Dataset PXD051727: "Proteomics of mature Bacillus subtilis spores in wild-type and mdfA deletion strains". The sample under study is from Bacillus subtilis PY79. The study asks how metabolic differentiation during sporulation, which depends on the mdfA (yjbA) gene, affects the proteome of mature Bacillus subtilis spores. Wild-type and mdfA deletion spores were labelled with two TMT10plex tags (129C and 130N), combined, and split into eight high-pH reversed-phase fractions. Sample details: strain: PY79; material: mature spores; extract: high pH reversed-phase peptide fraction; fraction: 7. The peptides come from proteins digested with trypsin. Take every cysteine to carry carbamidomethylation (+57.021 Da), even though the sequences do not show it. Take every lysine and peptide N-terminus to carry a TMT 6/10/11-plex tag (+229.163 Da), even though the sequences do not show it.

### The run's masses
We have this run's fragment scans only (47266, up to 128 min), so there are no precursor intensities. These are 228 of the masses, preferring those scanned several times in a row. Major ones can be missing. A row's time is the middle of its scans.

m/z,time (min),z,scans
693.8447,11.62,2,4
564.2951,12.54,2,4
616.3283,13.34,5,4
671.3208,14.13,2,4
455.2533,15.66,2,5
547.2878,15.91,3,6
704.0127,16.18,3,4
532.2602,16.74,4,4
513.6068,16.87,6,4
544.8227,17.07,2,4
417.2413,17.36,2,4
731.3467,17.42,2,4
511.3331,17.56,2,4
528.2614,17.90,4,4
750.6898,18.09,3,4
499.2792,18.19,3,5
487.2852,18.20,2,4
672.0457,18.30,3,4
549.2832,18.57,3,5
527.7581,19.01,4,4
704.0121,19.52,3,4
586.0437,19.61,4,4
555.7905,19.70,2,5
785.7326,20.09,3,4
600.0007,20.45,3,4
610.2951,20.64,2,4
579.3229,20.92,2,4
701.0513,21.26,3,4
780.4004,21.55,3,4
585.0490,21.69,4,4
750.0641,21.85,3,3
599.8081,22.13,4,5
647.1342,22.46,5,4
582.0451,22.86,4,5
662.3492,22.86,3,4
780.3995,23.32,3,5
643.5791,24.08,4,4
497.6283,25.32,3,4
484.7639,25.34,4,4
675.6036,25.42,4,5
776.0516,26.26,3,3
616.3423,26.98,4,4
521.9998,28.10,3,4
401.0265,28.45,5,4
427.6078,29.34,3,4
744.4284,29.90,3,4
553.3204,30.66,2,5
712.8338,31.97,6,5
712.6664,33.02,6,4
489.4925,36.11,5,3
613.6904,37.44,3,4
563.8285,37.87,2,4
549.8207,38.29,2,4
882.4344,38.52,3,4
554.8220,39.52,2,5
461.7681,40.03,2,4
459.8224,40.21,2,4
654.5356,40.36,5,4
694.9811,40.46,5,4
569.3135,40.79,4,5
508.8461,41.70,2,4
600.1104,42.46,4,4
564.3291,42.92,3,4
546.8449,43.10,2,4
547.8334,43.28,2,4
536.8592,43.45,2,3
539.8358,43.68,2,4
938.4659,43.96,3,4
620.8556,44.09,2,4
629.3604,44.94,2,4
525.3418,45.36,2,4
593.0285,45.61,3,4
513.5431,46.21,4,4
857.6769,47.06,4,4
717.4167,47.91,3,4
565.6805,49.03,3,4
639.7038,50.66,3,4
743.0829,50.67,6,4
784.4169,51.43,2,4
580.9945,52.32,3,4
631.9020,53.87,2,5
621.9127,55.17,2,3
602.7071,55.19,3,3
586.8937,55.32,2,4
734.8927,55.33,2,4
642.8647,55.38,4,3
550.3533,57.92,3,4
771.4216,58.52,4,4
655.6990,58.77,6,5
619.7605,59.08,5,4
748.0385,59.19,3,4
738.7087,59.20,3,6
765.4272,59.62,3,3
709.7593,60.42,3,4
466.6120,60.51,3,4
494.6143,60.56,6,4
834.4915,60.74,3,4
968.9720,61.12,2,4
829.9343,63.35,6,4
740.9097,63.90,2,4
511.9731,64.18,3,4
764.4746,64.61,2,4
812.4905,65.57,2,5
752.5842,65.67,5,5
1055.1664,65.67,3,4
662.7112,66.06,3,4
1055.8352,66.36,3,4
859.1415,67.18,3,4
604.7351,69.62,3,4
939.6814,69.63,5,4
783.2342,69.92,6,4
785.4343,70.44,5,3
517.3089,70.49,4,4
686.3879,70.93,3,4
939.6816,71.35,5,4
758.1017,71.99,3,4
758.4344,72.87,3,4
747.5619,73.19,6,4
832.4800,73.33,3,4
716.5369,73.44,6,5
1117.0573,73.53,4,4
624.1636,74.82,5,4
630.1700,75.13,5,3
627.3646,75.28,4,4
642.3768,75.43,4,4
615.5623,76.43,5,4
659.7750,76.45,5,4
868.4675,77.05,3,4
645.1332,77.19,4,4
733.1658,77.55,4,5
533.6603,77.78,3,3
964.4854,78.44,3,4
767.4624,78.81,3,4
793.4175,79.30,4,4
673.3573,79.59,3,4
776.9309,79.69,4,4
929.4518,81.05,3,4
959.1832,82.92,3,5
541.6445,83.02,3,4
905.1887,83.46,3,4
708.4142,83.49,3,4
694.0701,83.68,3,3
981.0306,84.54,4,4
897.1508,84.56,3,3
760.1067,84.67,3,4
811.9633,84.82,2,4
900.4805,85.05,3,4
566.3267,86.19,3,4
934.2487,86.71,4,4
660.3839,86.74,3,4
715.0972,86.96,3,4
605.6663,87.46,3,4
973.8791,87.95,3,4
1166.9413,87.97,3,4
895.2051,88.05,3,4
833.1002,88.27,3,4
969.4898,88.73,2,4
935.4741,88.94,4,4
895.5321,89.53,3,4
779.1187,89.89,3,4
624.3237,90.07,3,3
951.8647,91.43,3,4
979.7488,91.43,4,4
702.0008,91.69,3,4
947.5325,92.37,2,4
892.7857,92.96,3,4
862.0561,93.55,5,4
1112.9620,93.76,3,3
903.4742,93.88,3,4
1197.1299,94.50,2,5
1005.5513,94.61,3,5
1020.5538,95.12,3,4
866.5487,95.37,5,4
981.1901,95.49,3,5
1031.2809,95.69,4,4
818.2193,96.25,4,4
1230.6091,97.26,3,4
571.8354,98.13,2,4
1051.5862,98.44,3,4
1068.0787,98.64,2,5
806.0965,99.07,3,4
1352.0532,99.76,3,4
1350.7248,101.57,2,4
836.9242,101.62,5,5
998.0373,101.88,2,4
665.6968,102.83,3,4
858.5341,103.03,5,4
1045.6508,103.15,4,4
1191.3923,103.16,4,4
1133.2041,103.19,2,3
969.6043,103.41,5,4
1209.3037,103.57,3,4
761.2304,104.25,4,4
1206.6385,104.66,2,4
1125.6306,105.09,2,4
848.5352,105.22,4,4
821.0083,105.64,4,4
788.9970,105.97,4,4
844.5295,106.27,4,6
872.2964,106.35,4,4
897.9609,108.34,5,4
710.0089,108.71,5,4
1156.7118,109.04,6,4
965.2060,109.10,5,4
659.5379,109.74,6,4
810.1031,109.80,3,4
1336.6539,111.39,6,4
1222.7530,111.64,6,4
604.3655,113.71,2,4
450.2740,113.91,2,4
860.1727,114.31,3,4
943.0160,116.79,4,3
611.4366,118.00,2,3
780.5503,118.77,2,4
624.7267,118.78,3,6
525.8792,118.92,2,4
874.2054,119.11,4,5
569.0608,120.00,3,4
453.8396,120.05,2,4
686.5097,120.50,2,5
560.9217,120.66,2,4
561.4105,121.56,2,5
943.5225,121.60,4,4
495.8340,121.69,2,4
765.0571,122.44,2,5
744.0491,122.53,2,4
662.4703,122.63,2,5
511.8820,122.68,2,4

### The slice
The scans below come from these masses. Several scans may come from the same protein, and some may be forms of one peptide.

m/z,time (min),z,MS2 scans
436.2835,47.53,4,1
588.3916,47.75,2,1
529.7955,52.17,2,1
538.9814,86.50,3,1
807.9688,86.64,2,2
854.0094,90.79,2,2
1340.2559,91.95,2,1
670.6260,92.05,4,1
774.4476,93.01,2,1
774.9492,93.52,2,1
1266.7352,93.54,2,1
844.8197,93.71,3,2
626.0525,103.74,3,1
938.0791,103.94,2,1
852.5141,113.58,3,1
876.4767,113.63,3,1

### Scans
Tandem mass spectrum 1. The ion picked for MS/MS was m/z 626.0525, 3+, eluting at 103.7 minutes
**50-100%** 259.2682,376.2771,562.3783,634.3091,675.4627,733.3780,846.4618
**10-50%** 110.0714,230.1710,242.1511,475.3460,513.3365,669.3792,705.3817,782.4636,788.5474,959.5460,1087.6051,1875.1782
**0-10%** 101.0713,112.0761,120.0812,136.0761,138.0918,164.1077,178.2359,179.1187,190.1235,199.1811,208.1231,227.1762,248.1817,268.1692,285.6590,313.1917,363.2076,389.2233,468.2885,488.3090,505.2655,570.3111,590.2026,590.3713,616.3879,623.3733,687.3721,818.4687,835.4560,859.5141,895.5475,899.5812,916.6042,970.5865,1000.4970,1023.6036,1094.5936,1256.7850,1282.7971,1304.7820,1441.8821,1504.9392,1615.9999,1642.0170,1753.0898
Possible sequences: {"AGM(+15.99)EVLLQILSVK isolated at M+1": "99%"}
Source protein: tRNA 5-hydroxyuridine methyltransferase (trmR, O32036)
Ion assignments: 101.0713 = immonium Q, 199.1811 = int(LL-CO), 227.1762 = int(LL), 230.1710 = intact tag, 242.1511 = int(LQ), 376.2771 = y1, 475.3460 = y2, 505.2655 = b3, 562.3783 = y3, 570.3111 = b4-CH4SO, 634.3091 = b4, 669.3792 = b5-CH4SO, 675.4627 = y4, 705.3817 = a5, 733.3780 = b5, 782.4636 = b6-CH4SO, 788.5474 = y5, 818.4687 = a6, 846.4618 = b6, 895.5475 = b7-CH4SO, 899.5812 = y6-NH3, 916.6042 = y6, 959.5460 = b7, 1023.6036 = b8-CH4SO, 1087.6051 = b8

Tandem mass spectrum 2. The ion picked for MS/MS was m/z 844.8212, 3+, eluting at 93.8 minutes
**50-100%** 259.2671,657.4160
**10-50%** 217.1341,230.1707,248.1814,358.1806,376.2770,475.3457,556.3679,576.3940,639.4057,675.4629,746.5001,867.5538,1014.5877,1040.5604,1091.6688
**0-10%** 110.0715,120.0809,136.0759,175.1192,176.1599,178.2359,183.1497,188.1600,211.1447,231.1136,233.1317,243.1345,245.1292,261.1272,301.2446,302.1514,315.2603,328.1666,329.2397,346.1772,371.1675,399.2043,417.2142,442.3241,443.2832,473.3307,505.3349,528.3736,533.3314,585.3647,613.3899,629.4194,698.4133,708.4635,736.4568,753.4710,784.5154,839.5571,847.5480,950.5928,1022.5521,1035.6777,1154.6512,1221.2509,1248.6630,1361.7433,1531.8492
Possible sequences: {"VNLTPIM(+15.99)IEGQPFTAVTVK": "99%"}
Source protein: Uncharacterized protein YunC (yunC, O32132)
Ion assignments: 120.0809 = immonium F, 183.1497 = int(PI-CO), 211.1447 = int(PI), 217.1341 = int(PF-CO), 230.1707 = intact tag, 233.1317 = int(IM(+15.99)-CO), 243.1345 = int(IE), 245.1292 = int(PF), 261.1272 = int(IM(+15.99)), 301.2446 = a1, 328.1666 = int(PFT-H2O), 329.2397 = b1, 346.1772 = int(PFT), 358.1806 = int(PIM(+15.99)), 376.2770 = y1, 417.2142 = int(PFTA), 443.2832 = b2, 475.3457 = y2, 528.3736 = a3, 556.3679 = b3, 576.3940 = y3, 629.4194 = a4, 639.4057 = b4-H2O, 657.4160 = b4, 675.4629 = y4, 736.4568 = b5-H2O, 746.5001 = y5, 839.5571 = a6, 847.5480 = y6, 867.5538 = b6, 950.5928 = b7-CH4SO, 1014.5877 = b7, 1091.6688 = y8

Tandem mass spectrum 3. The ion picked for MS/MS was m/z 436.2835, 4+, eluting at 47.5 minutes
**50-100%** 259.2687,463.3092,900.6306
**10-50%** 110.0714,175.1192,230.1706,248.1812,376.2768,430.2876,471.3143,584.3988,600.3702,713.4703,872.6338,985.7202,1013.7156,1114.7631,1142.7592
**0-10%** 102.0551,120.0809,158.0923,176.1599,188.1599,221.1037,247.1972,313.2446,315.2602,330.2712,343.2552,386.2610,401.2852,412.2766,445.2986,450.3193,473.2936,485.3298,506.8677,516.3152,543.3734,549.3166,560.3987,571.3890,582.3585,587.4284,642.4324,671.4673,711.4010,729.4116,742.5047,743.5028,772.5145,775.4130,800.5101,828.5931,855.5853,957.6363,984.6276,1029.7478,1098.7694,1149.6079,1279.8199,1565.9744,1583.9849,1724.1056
Possible sequences: {"ISLKLEHSK": "99%"}
Source protein: Uncharacterized protein YaaN (yaaN, P37535)
Ion assignments: 102.0551 = immonium E, 110.0714 = immonium H, 230.1706 = intact tag, 315.2602 = a1, 343.2552 = b1, 376.2768 = y1, 412.2766 = b2-H2O, 430.2876 = b2, 445.2986 = y2-H2O, 463.3092 = y2, 543.3734 = b3, 582.3585 = y3-H2O, 600.3702 = y3, 671.4673 = int(SLKL), 711.4010 = y4-H2O, 729.4116 = y4, 872.6338 = a4, 900.6306 = b4, 985.7202 = a5, 1013.7156 = b5, 1114.7631 = a6, 1142.7592 = b6, 1279.8199 = b7

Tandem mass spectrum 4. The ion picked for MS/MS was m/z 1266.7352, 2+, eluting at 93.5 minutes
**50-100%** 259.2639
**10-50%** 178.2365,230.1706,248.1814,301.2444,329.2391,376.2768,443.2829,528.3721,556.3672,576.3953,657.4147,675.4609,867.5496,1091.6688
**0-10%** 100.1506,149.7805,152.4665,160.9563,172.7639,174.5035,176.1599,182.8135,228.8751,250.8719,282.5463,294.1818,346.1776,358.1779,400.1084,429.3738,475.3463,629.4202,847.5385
Same neutral mass as scan 2, in a different charge state and at about the same time. Recurring here: that scan's b3, b4, b6, y1, y2, y3, y4 and y8.
Possible sequences: {"VNLTPIM(+15.99)IEGQPFTAVTVK": "99%"}
Source protein: Uncharacterized protein YunC (yunC, O32132)
Ion assignments: 230.1706 = intact tag, 301.2444 = a1, 329.2391 = b1, 346.1776 = int(PFT), 358.1779 = int(PIM(+15.99)), 376.2768 = y1, 443.2829 = b2, 475.3463 = y2, 528.3721 = a3, 556.3672 = b3, 576.3953 = y3, 629.4202 = a4, 657.4147 = b4, 675.4609 = y4, 867.5496 = b6, 1091.6688 = y8

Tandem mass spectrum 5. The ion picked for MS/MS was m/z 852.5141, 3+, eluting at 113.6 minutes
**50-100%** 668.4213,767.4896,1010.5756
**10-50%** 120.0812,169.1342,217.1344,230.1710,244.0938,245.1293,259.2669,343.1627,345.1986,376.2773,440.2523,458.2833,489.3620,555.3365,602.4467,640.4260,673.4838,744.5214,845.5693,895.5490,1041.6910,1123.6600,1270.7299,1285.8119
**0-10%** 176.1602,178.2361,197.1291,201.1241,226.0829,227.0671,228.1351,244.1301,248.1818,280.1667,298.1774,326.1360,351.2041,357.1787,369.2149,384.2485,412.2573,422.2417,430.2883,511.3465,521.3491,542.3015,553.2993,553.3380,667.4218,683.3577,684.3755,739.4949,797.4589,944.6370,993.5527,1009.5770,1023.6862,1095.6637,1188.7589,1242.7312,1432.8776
Possible sequences: {"DLPIVQDLFPFPVTAAILK": "99%"}
Source protein: 3'-5' exonuclease DinG (dinG, P54394)
Ion assignments: 120.0812 = immonium F, 169.1342 = int(PV-CO), 197.1291 = int(PV), 201.1241 = int(VT), 217.1344 = int(FP-CO), 228.1351 = int(VQ), 230.1710 = intact tag, 244.0938 = int(QD), 244.1301 = int(TAA), 245.1293 = int(FP), 280.1667 = int(PVT-H2O), 298.1774 = int(PVT), 343.1627 = int(VQD), 345.1986 = b1, 357.1787 = int(QDL), 369.2149 = int(PVTA), 376.2773 = y1, 430.2883 = a2, 440.2523 = int(PVTAA), 458.2833 = b2, 489.3620 = y2, 521.3491 = y8²⁺, 542.3015 = int(PFPVT), 553.2993 = int(PIVQD), 553.3380 = int(PVTAAI), 555.3365 = b3, 602.4467 = y3, 640.4260 = a4, 668.4213 = b4, 673.4838 = y4, 739.4949 = a5, 744.5214 = y5, 767.4896 = b5, 845.5693 = y6, 895.5490 = b6, 944.6370 = y7, 993.5527 = b7-NH3, 1010.5756 = b7, 1023.6862 = y8-H2O, 1041.6910 = y8, 1095.6637 = a8, 1123.6600 = b8, 1188.7589 = y9, 1242.7312 = a9, 1270.7299 = b9, 1285.8119 = y10, 1432.8776 = y11

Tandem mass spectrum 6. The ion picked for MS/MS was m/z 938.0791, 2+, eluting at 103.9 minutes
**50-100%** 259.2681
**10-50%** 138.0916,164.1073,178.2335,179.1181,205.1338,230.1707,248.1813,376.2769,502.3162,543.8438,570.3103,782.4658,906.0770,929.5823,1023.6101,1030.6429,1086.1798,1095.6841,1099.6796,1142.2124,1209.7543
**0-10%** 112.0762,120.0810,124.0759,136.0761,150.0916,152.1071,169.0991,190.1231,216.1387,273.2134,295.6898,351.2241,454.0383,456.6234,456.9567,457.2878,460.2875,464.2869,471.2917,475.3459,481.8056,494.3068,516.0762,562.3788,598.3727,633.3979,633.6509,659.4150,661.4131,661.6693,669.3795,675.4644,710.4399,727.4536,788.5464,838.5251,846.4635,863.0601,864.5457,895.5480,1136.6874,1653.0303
Possible sequences: {"AGM(+15.99)EVLLQILSVK": "90%"}
Source protein: tRNA 5-hydroxyuridine methyltransferase (trmR, O32036)
Ion assignments: 230.1707 = intact tag, 273.2134 = a1, 376.2769 = y1, 475.3459 = y2, 562.3788 = y3, 570.3103 = b4-CH4SO, 669.3795 = b5-CH4SO, 675.4644 = y4, 782.4658 = b6-CH4SO, 788.5464 = y5, 846.4635 = b6, 895.5480 = b7-CH4SO, 906.0770 = prec-CH4SO²⁺, 1023.6101 = b8-CH4SO, 1136.6874 = b9-CH4SO

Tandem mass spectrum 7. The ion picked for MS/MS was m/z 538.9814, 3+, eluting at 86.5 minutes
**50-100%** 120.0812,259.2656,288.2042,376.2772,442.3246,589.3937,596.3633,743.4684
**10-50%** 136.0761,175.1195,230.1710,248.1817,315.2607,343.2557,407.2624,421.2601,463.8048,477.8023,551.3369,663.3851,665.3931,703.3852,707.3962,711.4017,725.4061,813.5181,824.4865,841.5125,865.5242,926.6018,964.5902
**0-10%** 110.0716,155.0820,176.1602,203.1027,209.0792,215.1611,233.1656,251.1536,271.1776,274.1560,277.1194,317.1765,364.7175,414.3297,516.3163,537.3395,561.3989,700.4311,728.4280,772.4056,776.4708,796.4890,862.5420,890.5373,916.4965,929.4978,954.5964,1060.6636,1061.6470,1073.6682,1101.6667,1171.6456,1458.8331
Possible sequences: {"IVFPGFEGYK": "99%"}
Source protein: 3'-5' exonuclease DinG (dinG, P54394)
Ion assignments: 120.0812 = immonium F, 136.0761 = immonium Y, 155.0820 = int(PG), 230.1710 = intact tag, 277.1194 = int(FE), 315.2607 = a1, 343.2557 = b1, 376.2772 = y1, 414.3297 = a2, 442.3246 = b2, 561.3989 = a3, 589.3937 = b3, 596.3633 = y3, 707.3962 = y4-H2O, 725.4061 = y4, 743.4684 = b5, 862.5420 = a6, 890.5373 = b6, 929.4978 = y6

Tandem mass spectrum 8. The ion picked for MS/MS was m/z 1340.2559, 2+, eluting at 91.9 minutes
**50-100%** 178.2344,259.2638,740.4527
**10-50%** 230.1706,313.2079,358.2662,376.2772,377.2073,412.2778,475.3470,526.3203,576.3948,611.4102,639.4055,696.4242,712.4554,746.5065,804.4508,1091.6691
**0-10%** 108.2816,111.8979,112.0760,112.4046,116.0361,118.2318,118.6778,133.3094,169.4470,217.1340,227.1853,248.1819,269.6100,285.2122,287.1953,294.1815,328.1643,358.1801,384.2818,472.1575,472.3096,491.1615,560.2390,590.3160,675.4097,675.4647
Relative to scan 4, this peptide measures about 147.04 Da heavier. Shared peaks include scan 4's y1, y2, y3, y4 and y8. Shifted by that mass: scan 4's b2 to 590.3160 (b3 here), b4 to 804.4508 (b5 here).
Possible sequences: {"M(+15.99)VNLTPIM(+15.99)IEGQPFTAVTVK": "90%"}
Source protein: Uncharacterized protein YunC (yunC, O32132)
Ion assignments: 230.1706 = intact tag, 358.1801 = int(PIM(+15.99)), 358.2662 = y1-H2O, 376.2772 = y1, 377.2073 = b1, 412.2778 = b2-CH4SO, 475.3470 = y2, 526.3203 = b3-CH4SO, 576.3948 = y3, 590.3160 = b3, 639.4055 = b4-CH4SO, 675.4647 = y4, 740.4527 = b5-CH4SO, 746.5065 = y5, 804.4508 = b5, 1091.6691 = y8

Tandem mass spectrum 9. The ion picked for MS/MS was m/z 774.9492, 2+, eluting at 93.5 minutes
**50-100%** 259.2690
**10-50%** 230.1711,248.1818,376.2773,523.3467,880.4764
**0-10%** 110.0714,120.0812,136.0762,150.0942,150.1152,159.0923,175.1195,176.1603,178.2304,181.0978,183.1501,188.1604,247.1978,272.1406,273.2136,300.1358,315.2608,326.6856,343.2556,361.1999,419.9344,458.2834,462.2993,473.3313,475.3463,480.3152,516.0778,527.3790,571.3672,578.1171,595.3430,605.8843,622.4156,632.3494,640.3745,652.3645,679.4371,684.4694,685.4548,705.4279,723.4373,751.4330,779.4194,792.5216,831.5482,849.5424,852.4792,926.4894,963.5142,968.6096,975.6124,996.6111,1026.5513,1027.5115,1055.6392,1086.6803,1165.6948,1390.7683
Possible sequences: {"LSSDFFVFK isolated at M+1": "99%"}
Source protein: Heptaprenyl diphosphate synthase component 1 (hepS, P31112)
Ion assignments: 120.0812 = immonium F, 230.1711 = intact tag, 315.2608 = a1, 343.2556 = b1, 376.2773 = y1, 523.3467 = y2, 622.4156 = y3, 632.3494 = b4, 779.4194 = b5, 926.4894 = b6

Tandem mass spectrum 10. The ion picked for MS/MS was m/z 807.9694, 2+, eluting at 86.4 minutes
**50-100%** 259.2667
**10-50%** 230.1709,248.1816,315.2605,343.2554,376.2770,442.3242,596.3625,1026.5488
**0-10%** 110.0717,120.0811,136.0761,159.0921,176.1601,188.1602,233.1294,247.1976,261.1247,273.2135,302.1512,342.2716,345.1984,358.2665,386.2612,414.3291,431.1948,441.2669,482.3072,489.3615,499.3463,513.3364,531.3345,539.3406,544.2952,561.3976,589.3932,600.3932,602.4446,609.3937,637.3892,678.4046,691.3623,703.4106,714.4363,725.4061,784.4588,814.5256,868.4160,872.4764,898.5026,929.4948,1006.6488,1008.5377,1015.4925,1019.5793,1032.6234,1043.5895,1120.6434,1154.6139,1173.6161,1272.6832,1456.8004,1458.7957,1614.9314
Same neutral mass as scan 7, at another charge and at about the same time. Shared peaks include scan 7's b1, b2, b3, y1, y3, y4 and y6.
Possible sequences: {"IVFPGFEGYK": "99%"}
Source protein: 3'-5' exonuclease DinG (dinG, P54394)
Ion assignments: 120.0811 = immonium F, 136.0761 = immonium Y, 230.1709 = intact tag, 302.1512 = int(FPG), 315.2605 = a1, 343.2554 = b1, 358.2665 = y1-H2O, 376.2770 = y1, 414.3291 = a2, 431.1948 = int(PGFE), 442.3242 = b2, 539.3406 = y2, 561.3976 = a3, 589.3932 = b3, 596.3625 = y3, 725.4061 = y4, 872.4764 = y5, 929.4948 = y6, 1008.5377 = y7-H2O, 1019.5793 = b7, 1026.5488 = y7, 1173.6161 = y8, 1272.6832 = y9, 1614.9314 = prec

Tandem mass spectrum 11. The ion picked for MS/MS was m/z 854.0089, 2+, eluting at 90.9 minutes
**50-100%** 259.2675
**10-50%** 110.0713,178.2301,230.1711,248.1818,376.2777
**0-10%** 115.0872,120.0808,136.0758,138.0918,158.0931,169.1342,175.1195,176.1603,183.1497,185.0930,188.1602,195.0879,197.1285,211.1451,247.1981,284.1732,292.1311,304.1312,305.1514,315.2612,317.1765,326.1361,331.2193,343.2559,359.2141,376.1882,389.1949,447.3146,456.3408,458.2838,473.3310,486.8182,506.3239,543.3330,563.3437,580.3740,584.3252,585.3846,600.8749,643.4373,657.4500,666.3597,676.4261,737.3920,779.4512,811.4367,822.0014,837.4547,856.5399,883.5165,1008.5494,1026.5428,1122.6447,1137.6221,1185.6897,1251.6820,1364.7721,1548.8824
Possible sequences: {"ILEIGTAIGYSAIR isolated at M+1": "90%"}
Source protein: tRNA 5-hydroxyuridine methyltransferase (trmR, O32036)
Ion assignments: 136.0758 = immonium Y, 158.0931 = y1-NH3, 175.1195 = y1, 230.1711 = intact tag, 315.2612 = a1, 343.2559 = b1, 456.3408 = b2, 585.3846 = b3, 666.3597 = y6, 779.4512 = y7, 856.5399 = b6, 1008.5494 = y10

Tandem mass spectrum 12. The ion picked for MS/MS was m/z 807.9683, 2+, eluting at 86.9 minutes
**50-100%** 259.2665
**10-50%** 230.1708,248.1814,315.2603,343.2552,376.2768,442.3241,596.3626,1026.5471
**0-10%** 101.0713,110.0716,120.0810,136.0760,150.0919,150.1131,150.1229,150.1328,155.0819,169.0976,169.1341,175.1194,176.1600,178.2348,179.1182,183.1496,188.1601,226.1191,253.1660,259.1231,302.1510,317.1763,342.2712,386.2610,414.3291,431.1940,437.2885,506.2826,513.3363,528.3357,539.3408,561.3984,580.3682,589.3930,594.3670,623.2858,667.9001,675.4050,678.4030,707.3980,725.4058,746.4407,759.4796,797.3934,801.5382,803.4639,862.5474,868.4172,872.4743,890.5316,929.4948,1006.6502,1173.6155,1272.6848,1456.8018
The same neutral mass as scan 7, at another charge and at about the same time. Recurring here: scan 7's b1, b2, b3, b6, y1, y3, y4 and y6.
Possible sequences: {"IVFPGFEGYK": "99%"}
Source protein: 3'-5' exonuclease DinG (dinG, P54394)
Ion assignments: 120.0810 = immonium F, 136.0760 = immonium Y, 230.1708 = intact tag, 302.1510 = int(FPG), 315.2603 = a1, 343.2552 = b1, 376.2768 = y1, 414.3291 = a2, 431.1940 = int(PGFE), 442.3241 = b2, 539.3408 = y2, 561.3984 = a3, 589.3930 = b3, 596.3626 = y3, 707.3980 = y4-H2O, 725.4058 = y4, 862.5474 = a6, 872.4743 = y5, 890.5316 = b6, 929.4948 = y6, 1026.5471 = y7, 1173.6155 = y8, 1272.6848 = y9

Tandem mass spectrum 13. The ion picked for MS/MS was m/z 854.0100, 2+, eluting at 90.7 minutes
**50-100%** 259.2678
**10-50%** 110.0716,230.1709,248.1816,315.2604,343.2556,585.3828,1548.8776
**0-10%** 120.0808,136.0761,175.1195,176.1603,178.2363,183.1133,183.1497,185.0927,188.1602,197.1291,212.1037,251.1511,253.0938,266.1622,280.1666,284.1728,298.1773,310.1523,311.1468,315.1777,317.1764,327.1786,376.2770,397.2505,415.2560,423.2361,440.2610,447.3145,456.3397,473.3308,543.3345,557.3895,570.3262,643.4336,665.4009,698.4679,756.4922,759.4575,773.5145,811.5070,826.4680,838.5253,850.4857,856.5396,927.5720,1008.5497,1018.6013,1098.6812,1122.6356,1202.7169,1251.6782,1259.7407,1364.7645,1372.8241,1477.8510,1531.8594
Possible sequences: {"ILEIGTAIGYSAIR isolated at M+1": "99%"}
Source protein: tRNA 5-hydroxyuridine methyltransferase (trmR, O32036)
Ion assignments: 136.0761 = immonium Y, 175.1195 = y1, 230.1709 = intact tag, 315.2604 = a1, 343.2556 = b1, 456.3397 = b2, 557.3895 = a3, 585.3828 = b3, 698.4679 = b4, 838.5253 = b6-H2O, 850.4857 = y8, 856.5396 = b6, 927.5720 = b7, 1008.5497 = y10

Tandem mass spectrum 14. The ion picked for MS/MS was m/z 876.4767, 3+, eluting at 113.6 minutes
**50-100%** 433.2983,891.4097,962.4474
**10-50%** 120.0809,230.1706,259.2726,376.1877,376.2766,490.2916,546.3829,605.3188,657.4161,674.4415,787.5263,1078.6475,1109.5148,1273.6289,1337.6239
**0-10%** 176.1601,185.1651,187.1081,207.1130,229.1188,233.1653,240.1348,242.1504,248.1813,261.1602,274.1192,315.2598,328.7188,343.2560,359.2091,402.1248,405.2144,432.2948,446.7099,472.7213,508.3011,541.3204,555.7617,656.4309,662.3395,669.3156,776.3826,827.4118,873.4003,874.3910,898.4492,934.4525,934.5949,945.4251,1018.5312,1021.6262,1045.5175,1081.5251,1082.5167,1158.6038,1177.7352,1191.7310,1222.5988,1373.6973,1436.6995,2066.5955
Possible sequences: {"LM(+15.99)N(+0.98)GNDAFLDVIGSFIQLGK": "99%"}
Source protein: Heptaprenyl diphosphate synthase component 1 (hepS, P31112)
Ion assignments: 120.0809 = immonium F, 229.1188 = int(LD), 230.1706 = intact tag, 233.1653 = int(FL-CO), 242.1504 = int(IQ), 261.1602 = int(FL), 315.2598 = a1, 343.2560 = b1, 376.1877 = int(FLD), 376.2766 = y1, 402.1248 = int(N(+0.98)GND), 405.2144 = int(IGSF), 433.2983 = y2, 490.2916 = b2, 541.3204 = b3-CH4SO, 546.3829 = y3, 605.3188 = b3, 656.4309 = y4-H2O, 657.4161 = y4-NH3, 662.3395 = b4, 674.4415 = y4, 776.3826 = b5, 787.5263 = y5, 827.4118 = b6-CH4SO, 873.4003 = b6-H2O, 874.3910 = b6-NH3, 891.4097 = b6, 898.4492 = b7-CH4SO, 934.4525 = a7, 934.5949 = y6, 945.4251 = b7-NH3, 962.4474 = b7, 1021.6262 = y7, 1045.5175 = b8-CH4SO, 1078.6475 = y8, 1081.5251 = a8, 1109.5148 = b8, 1158.6038 = b9-CH4SO, 1191.7310 = y9, 1222.5988 = b9, 1273.6289 = b10-CH4SO, 1337.6239 = b10, 1436.6995 = b11

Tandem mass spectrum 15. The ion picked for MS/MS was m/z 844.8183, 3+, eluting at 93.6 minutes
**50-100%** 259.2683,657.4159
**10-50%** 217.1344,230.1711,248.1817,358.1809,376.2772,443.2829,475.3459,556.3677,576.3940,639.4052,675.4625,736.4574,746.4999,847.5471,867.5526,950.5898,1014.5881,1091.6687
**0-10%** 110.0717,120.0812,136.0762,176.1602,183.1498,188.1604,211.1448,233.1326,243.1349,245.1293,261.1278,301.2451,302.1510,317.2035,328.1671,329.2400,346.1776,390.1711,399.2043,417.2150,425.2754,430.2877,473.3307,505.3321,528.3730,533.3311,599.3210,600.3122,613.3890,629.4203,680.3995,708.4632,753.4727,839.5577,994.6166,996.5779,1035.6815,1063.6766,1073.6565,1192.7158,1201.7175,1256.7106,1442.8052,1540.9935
The same precursor as scan 2 and at about the same time. The peaks in common include scan 2's b7, y1, y2, y3, y4, y5, y6 and y8.
Possible sequences: {"VNLTPIM(+15.99)IEGQPFTAVTVK": "99%"}
Source protein: Uncharacterized protein YunC (yunC, O32132)
Ion assignments: 120.0812 = immonium F, 183.1498 = int(PI-CO), 211.1448 = int(PI), 217.1344 = int(PF-CO), 230.1711 = intact tag, 233.1326 = int(IM(+15.99)-CO), 243.1349 = int(IE), 245.1293 = int(PF), 261.1278 = int(IM(+15.99)), 301.2451 = a1, 328.1671 = int(PFT-H2O), 329.2400 = b1, 346.1776 = int(PFT), 358.1809 = int(PIM(+15.99)), 376.2772 = y1, 390.1711 = int(M(+15.99)IE), 417.2150 = int(PFTA), 425.2754 = b2-H2O, 443.2829 = b2, 475.3459 = y2, 528.3730 = a3, 556.3677 = b3, 576.3940 = y3, 600.3122 = int(PIM(+15.99)IE), 629.4203 = a4, 639.4052 = b4-H2O, 657.4159 = b4, 675.4625 = y4, 736.4574 = b5-H2O, 746.4999 = y5, 839.5577 = a6, 847.5471 = y6, 867.5526 = b6, 950.5898 = b7-CH4SO, 994.6166 = y7, 996.5779 = b7-H2O, 1014.5881 = b7, 1063.6766 = b8-CH4SO, 1073.6565 = y8-H2O, 1091.6687 = y8, 1192.7158 = b9-CH4SO, 1201.7175 = y9-H2O, 1256.7106 = b9

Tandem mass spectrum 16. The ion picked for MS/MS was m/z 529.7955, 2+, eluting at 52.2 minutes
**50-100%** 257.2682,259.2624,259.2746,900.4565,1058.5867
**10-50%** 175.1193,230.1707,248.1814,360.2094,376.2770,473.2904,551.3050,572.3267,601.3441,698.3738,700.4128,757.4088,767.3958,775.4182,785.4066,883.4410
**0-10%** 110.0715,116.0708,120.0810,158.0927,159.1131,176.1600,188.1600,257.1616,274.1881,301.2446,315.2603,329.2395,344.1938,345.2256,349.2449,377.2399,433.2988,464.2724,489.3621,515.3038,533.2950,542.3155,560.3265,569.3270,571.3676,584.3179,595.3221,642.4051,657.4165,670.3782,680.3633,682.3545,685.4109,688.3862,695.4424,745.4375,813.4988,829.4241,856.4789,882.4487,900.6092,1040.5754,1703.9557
Possible sequences: {"FSSFSVR": "99%"}
Source protein: 3'-5' exonuclease DinG (dinG, P54394)
Ion assignments: 120.0810 = immonium F, 158.0927 = y1-NH3, 175.1193 = y1, 230.1707 = intact tag, 257.1616 = y2-NH3, 274.1881 = y2, 344.1938 = y3-NH3, 349.2449 = a1, 377.2399 = b1, 464.2724 = b2, 533.2950 = b3-H2O, 551.3050 = b3, 595.3221 = y5, 670.3782 = a4, 680.3633 = b4-H2O, 682.3545 = y6, 698.3738 = b4, 757.4088 = a5, 767.3958 = b5-H2O, 785.4066 = b5, 1058.5867 = prec

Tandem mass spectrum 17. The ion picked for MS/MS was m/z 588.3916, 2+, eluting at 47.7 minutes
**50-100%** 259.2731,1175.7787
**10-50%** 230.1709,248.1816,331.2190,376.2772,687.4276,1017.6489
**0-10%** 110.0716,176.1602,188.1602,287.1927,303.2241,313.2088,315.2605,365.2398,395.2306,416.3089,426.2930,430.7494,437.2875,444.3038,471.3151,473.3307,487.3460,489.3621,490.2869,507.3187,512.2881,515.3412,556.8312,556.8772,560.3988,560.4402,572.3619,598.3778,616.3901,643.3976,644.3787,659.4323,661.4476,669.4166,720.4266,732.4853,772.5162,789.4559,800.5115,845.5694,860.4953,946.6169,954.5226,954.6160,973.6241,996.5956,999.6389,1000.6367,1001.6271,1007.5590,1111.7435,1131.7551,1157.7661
Possible sequences: {"TLATAIK": "99%"}
Source protein: Heptaprenyl diphosphate synthase component 1 (hepS, P31112)
Ion assignments: 230.1709 = intact tag, 303.2241 = a1, 331.2190 = b1, 376.2772 = y1, 416.3089 = a2, 426.2930 = b2-H2O, 444.3038 = b2, 487.3460 = a3, 489.3621 = y2, 515.3412 = b3, 560.3988 = y3, 598.3778 = b4-H2O, 616.3901 = b4, 659.4323 = a5, 661.4476 = y4, 669.4166 = b5-H2O, 687.4276 = b5, 732.4853 = y5, 772.5162 = a6, 800.5115 = b6, 845.5694 = y6, 1175.7787 = prec

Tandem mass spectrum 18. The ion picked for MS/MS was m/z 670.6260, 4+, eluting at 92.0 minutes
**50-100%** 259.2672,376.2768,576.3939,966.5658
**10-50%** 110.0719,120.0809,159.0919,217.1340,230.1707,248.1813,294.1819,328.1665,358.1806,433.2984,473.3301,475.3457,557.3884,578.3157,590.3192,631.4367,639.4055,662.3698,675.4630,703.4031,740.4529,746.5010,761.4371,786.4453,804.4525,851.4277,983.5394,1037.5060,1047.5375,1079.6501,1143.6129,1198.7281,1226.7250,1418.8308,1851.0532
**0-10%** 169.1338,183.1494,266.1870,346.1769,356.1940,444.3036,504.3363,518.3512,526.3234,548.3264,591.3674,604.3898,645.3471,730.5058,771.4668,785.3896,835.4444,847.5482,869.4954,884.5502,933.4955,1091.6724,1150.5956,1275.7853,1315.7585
Same neutral mass as scan 8, at another charge and at about the same time. Recurring here: scan 8's b3, b5, y1, y2, y3, y4, y5 and y8.
Possible sequences: {"M(+15.99)VNLTPIM(+15.99)IEGQPFTAVTVK": "99%"}
Source protein: Uncharacterized protein YunC (yunC, O32132)
Ion assignments: 120.0809 = immonium F, 230.1707 = intact tag, 328.1665 = int(PFT-H2O), 346.1769 = int(PFT), 358.1806 = int(PIM(+15.99)), 376.2768 = y1, 475.3457 = y2, 526.3234 = b3-CH4SO, 576.3939 = y3, 590.3192 = b3, 639.4055 = b4-CH4SO, 675.4630 = y4, 703.4031 = b4, 740.4529 = b5-CH4SO, 746.5010 = y5, 786.4453 = b5-H2O, 804.4525 = b5, 847.5482 = y6, 1091.6724 = y8, 1143.6129 = b8-H2O

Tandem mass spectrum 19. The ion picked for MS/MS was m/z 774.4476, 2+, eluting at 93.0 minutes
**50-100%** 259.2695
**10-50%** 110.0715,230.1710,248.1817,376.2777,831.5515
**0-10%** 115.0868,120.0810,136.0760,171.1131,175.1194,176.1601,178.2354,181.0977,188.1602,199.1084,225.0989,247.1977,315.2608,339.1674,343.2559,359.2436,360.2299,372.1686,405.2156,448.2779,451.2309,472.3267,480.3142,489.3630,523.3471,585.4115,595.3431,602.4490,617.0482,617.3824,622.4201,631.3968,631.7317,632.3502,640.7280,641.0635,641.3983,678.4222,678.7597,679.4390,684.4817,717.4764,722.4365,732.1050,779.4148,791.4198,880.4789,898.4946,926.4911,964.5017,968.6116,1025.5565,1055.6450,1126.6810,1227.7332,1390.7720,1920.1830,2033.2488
Possible sequences: {"LSSDFFVFK": "99%"}
Source protein: Heptaprenyl diphosphate synthase component 1 (hepS, P31112)
Ion assignments: 120.0810 = immonium F, 230.1710 = intact tag, 315.2608 = a1, 343.2559 = b1, 376.2777 = y1, 523.3471 = y2, 622.4201 = y3, 632.3502 = b4, 779.4148 = b5, 898.4946 = a6, 926.4911 = b6, 1025.5565 = b7

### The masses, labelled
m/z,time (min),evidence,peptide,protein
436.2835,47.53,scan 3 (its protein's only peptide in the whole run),ISLKLEHSK,yaaN (rests on one peptide)
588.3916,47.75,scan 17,TLATAIK,hepS
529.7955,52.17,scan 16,FSSFSVR,dinG
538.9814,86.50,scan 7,IVFPGFEGYK,dinG
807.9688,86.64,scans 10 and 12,IVFPGFEGYK,dinG
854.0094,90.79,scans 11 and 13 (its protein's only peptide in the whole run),ILEIGTAIGYSAIR isolated at M+1,trmR (rests on one peptide)
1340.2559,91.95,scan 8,M(+15.99)VNLTPIM(+15.99)IEGQPFTAVTVK,yunC
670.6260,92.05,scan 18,M(+15.99)VNLTPIM(+15.99)IEGQPFTAVTVK,yunC
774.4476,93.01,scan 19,LSSDFFVFK,hepS
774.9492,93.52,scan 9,LSSDFFVFK isolated at M+1,hepS
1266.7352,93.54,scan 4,VNLTPIM(+15.99)IEGQPFTAVTVK,yunC
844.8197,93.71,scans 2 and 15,VNLTPIM(+15.99)IEGQPFTAVTVK,yunC
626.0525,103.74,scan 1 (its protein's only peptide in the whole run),AGM(+15.99)EVLLQILSVK isolated at M+1,trmR (rests on one peptide)
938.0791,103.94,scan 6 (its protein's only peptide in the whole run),AGM(+15.99)EVLLQILSVK,trmR (rests on one peptide)
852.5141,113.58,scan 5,DLPIVQDLFPFPVTAAILK,dinG
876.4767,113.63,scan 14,LM(+15.99)N(+0.98)GNDAFLDVIGSFIQLGK,hepS

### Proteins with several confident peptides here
- Scans 1, 6, 11 and 13: 2 peptides of tRNA 5-hydroxyuridine methyltransferase (trmR, O32036). These scans cover residues 41-53 and 58-71 of its 217 residues.
- Scans 2, 4, 8, 15 and 18: 2 peptides of Uncharacterized protein YunC (yunC, O32132). These scans cover residues 1-20 of its 101 residues.
- Scans 5, 7, 10, 12 and 16: 3 peptides of 3'-5' exonuclease DinG (dinG, P54394). These scans cover residues 125-134, 214-220 and 326-344 of its 931 residues.
- Scans 9, 14, 17 and 19: 3 peptides of Heptaprenyl diphosphate synthase component 1 (hepS, P31112). These scans cover residues 118-124, 171-179 and 181-200 of its 251 residues.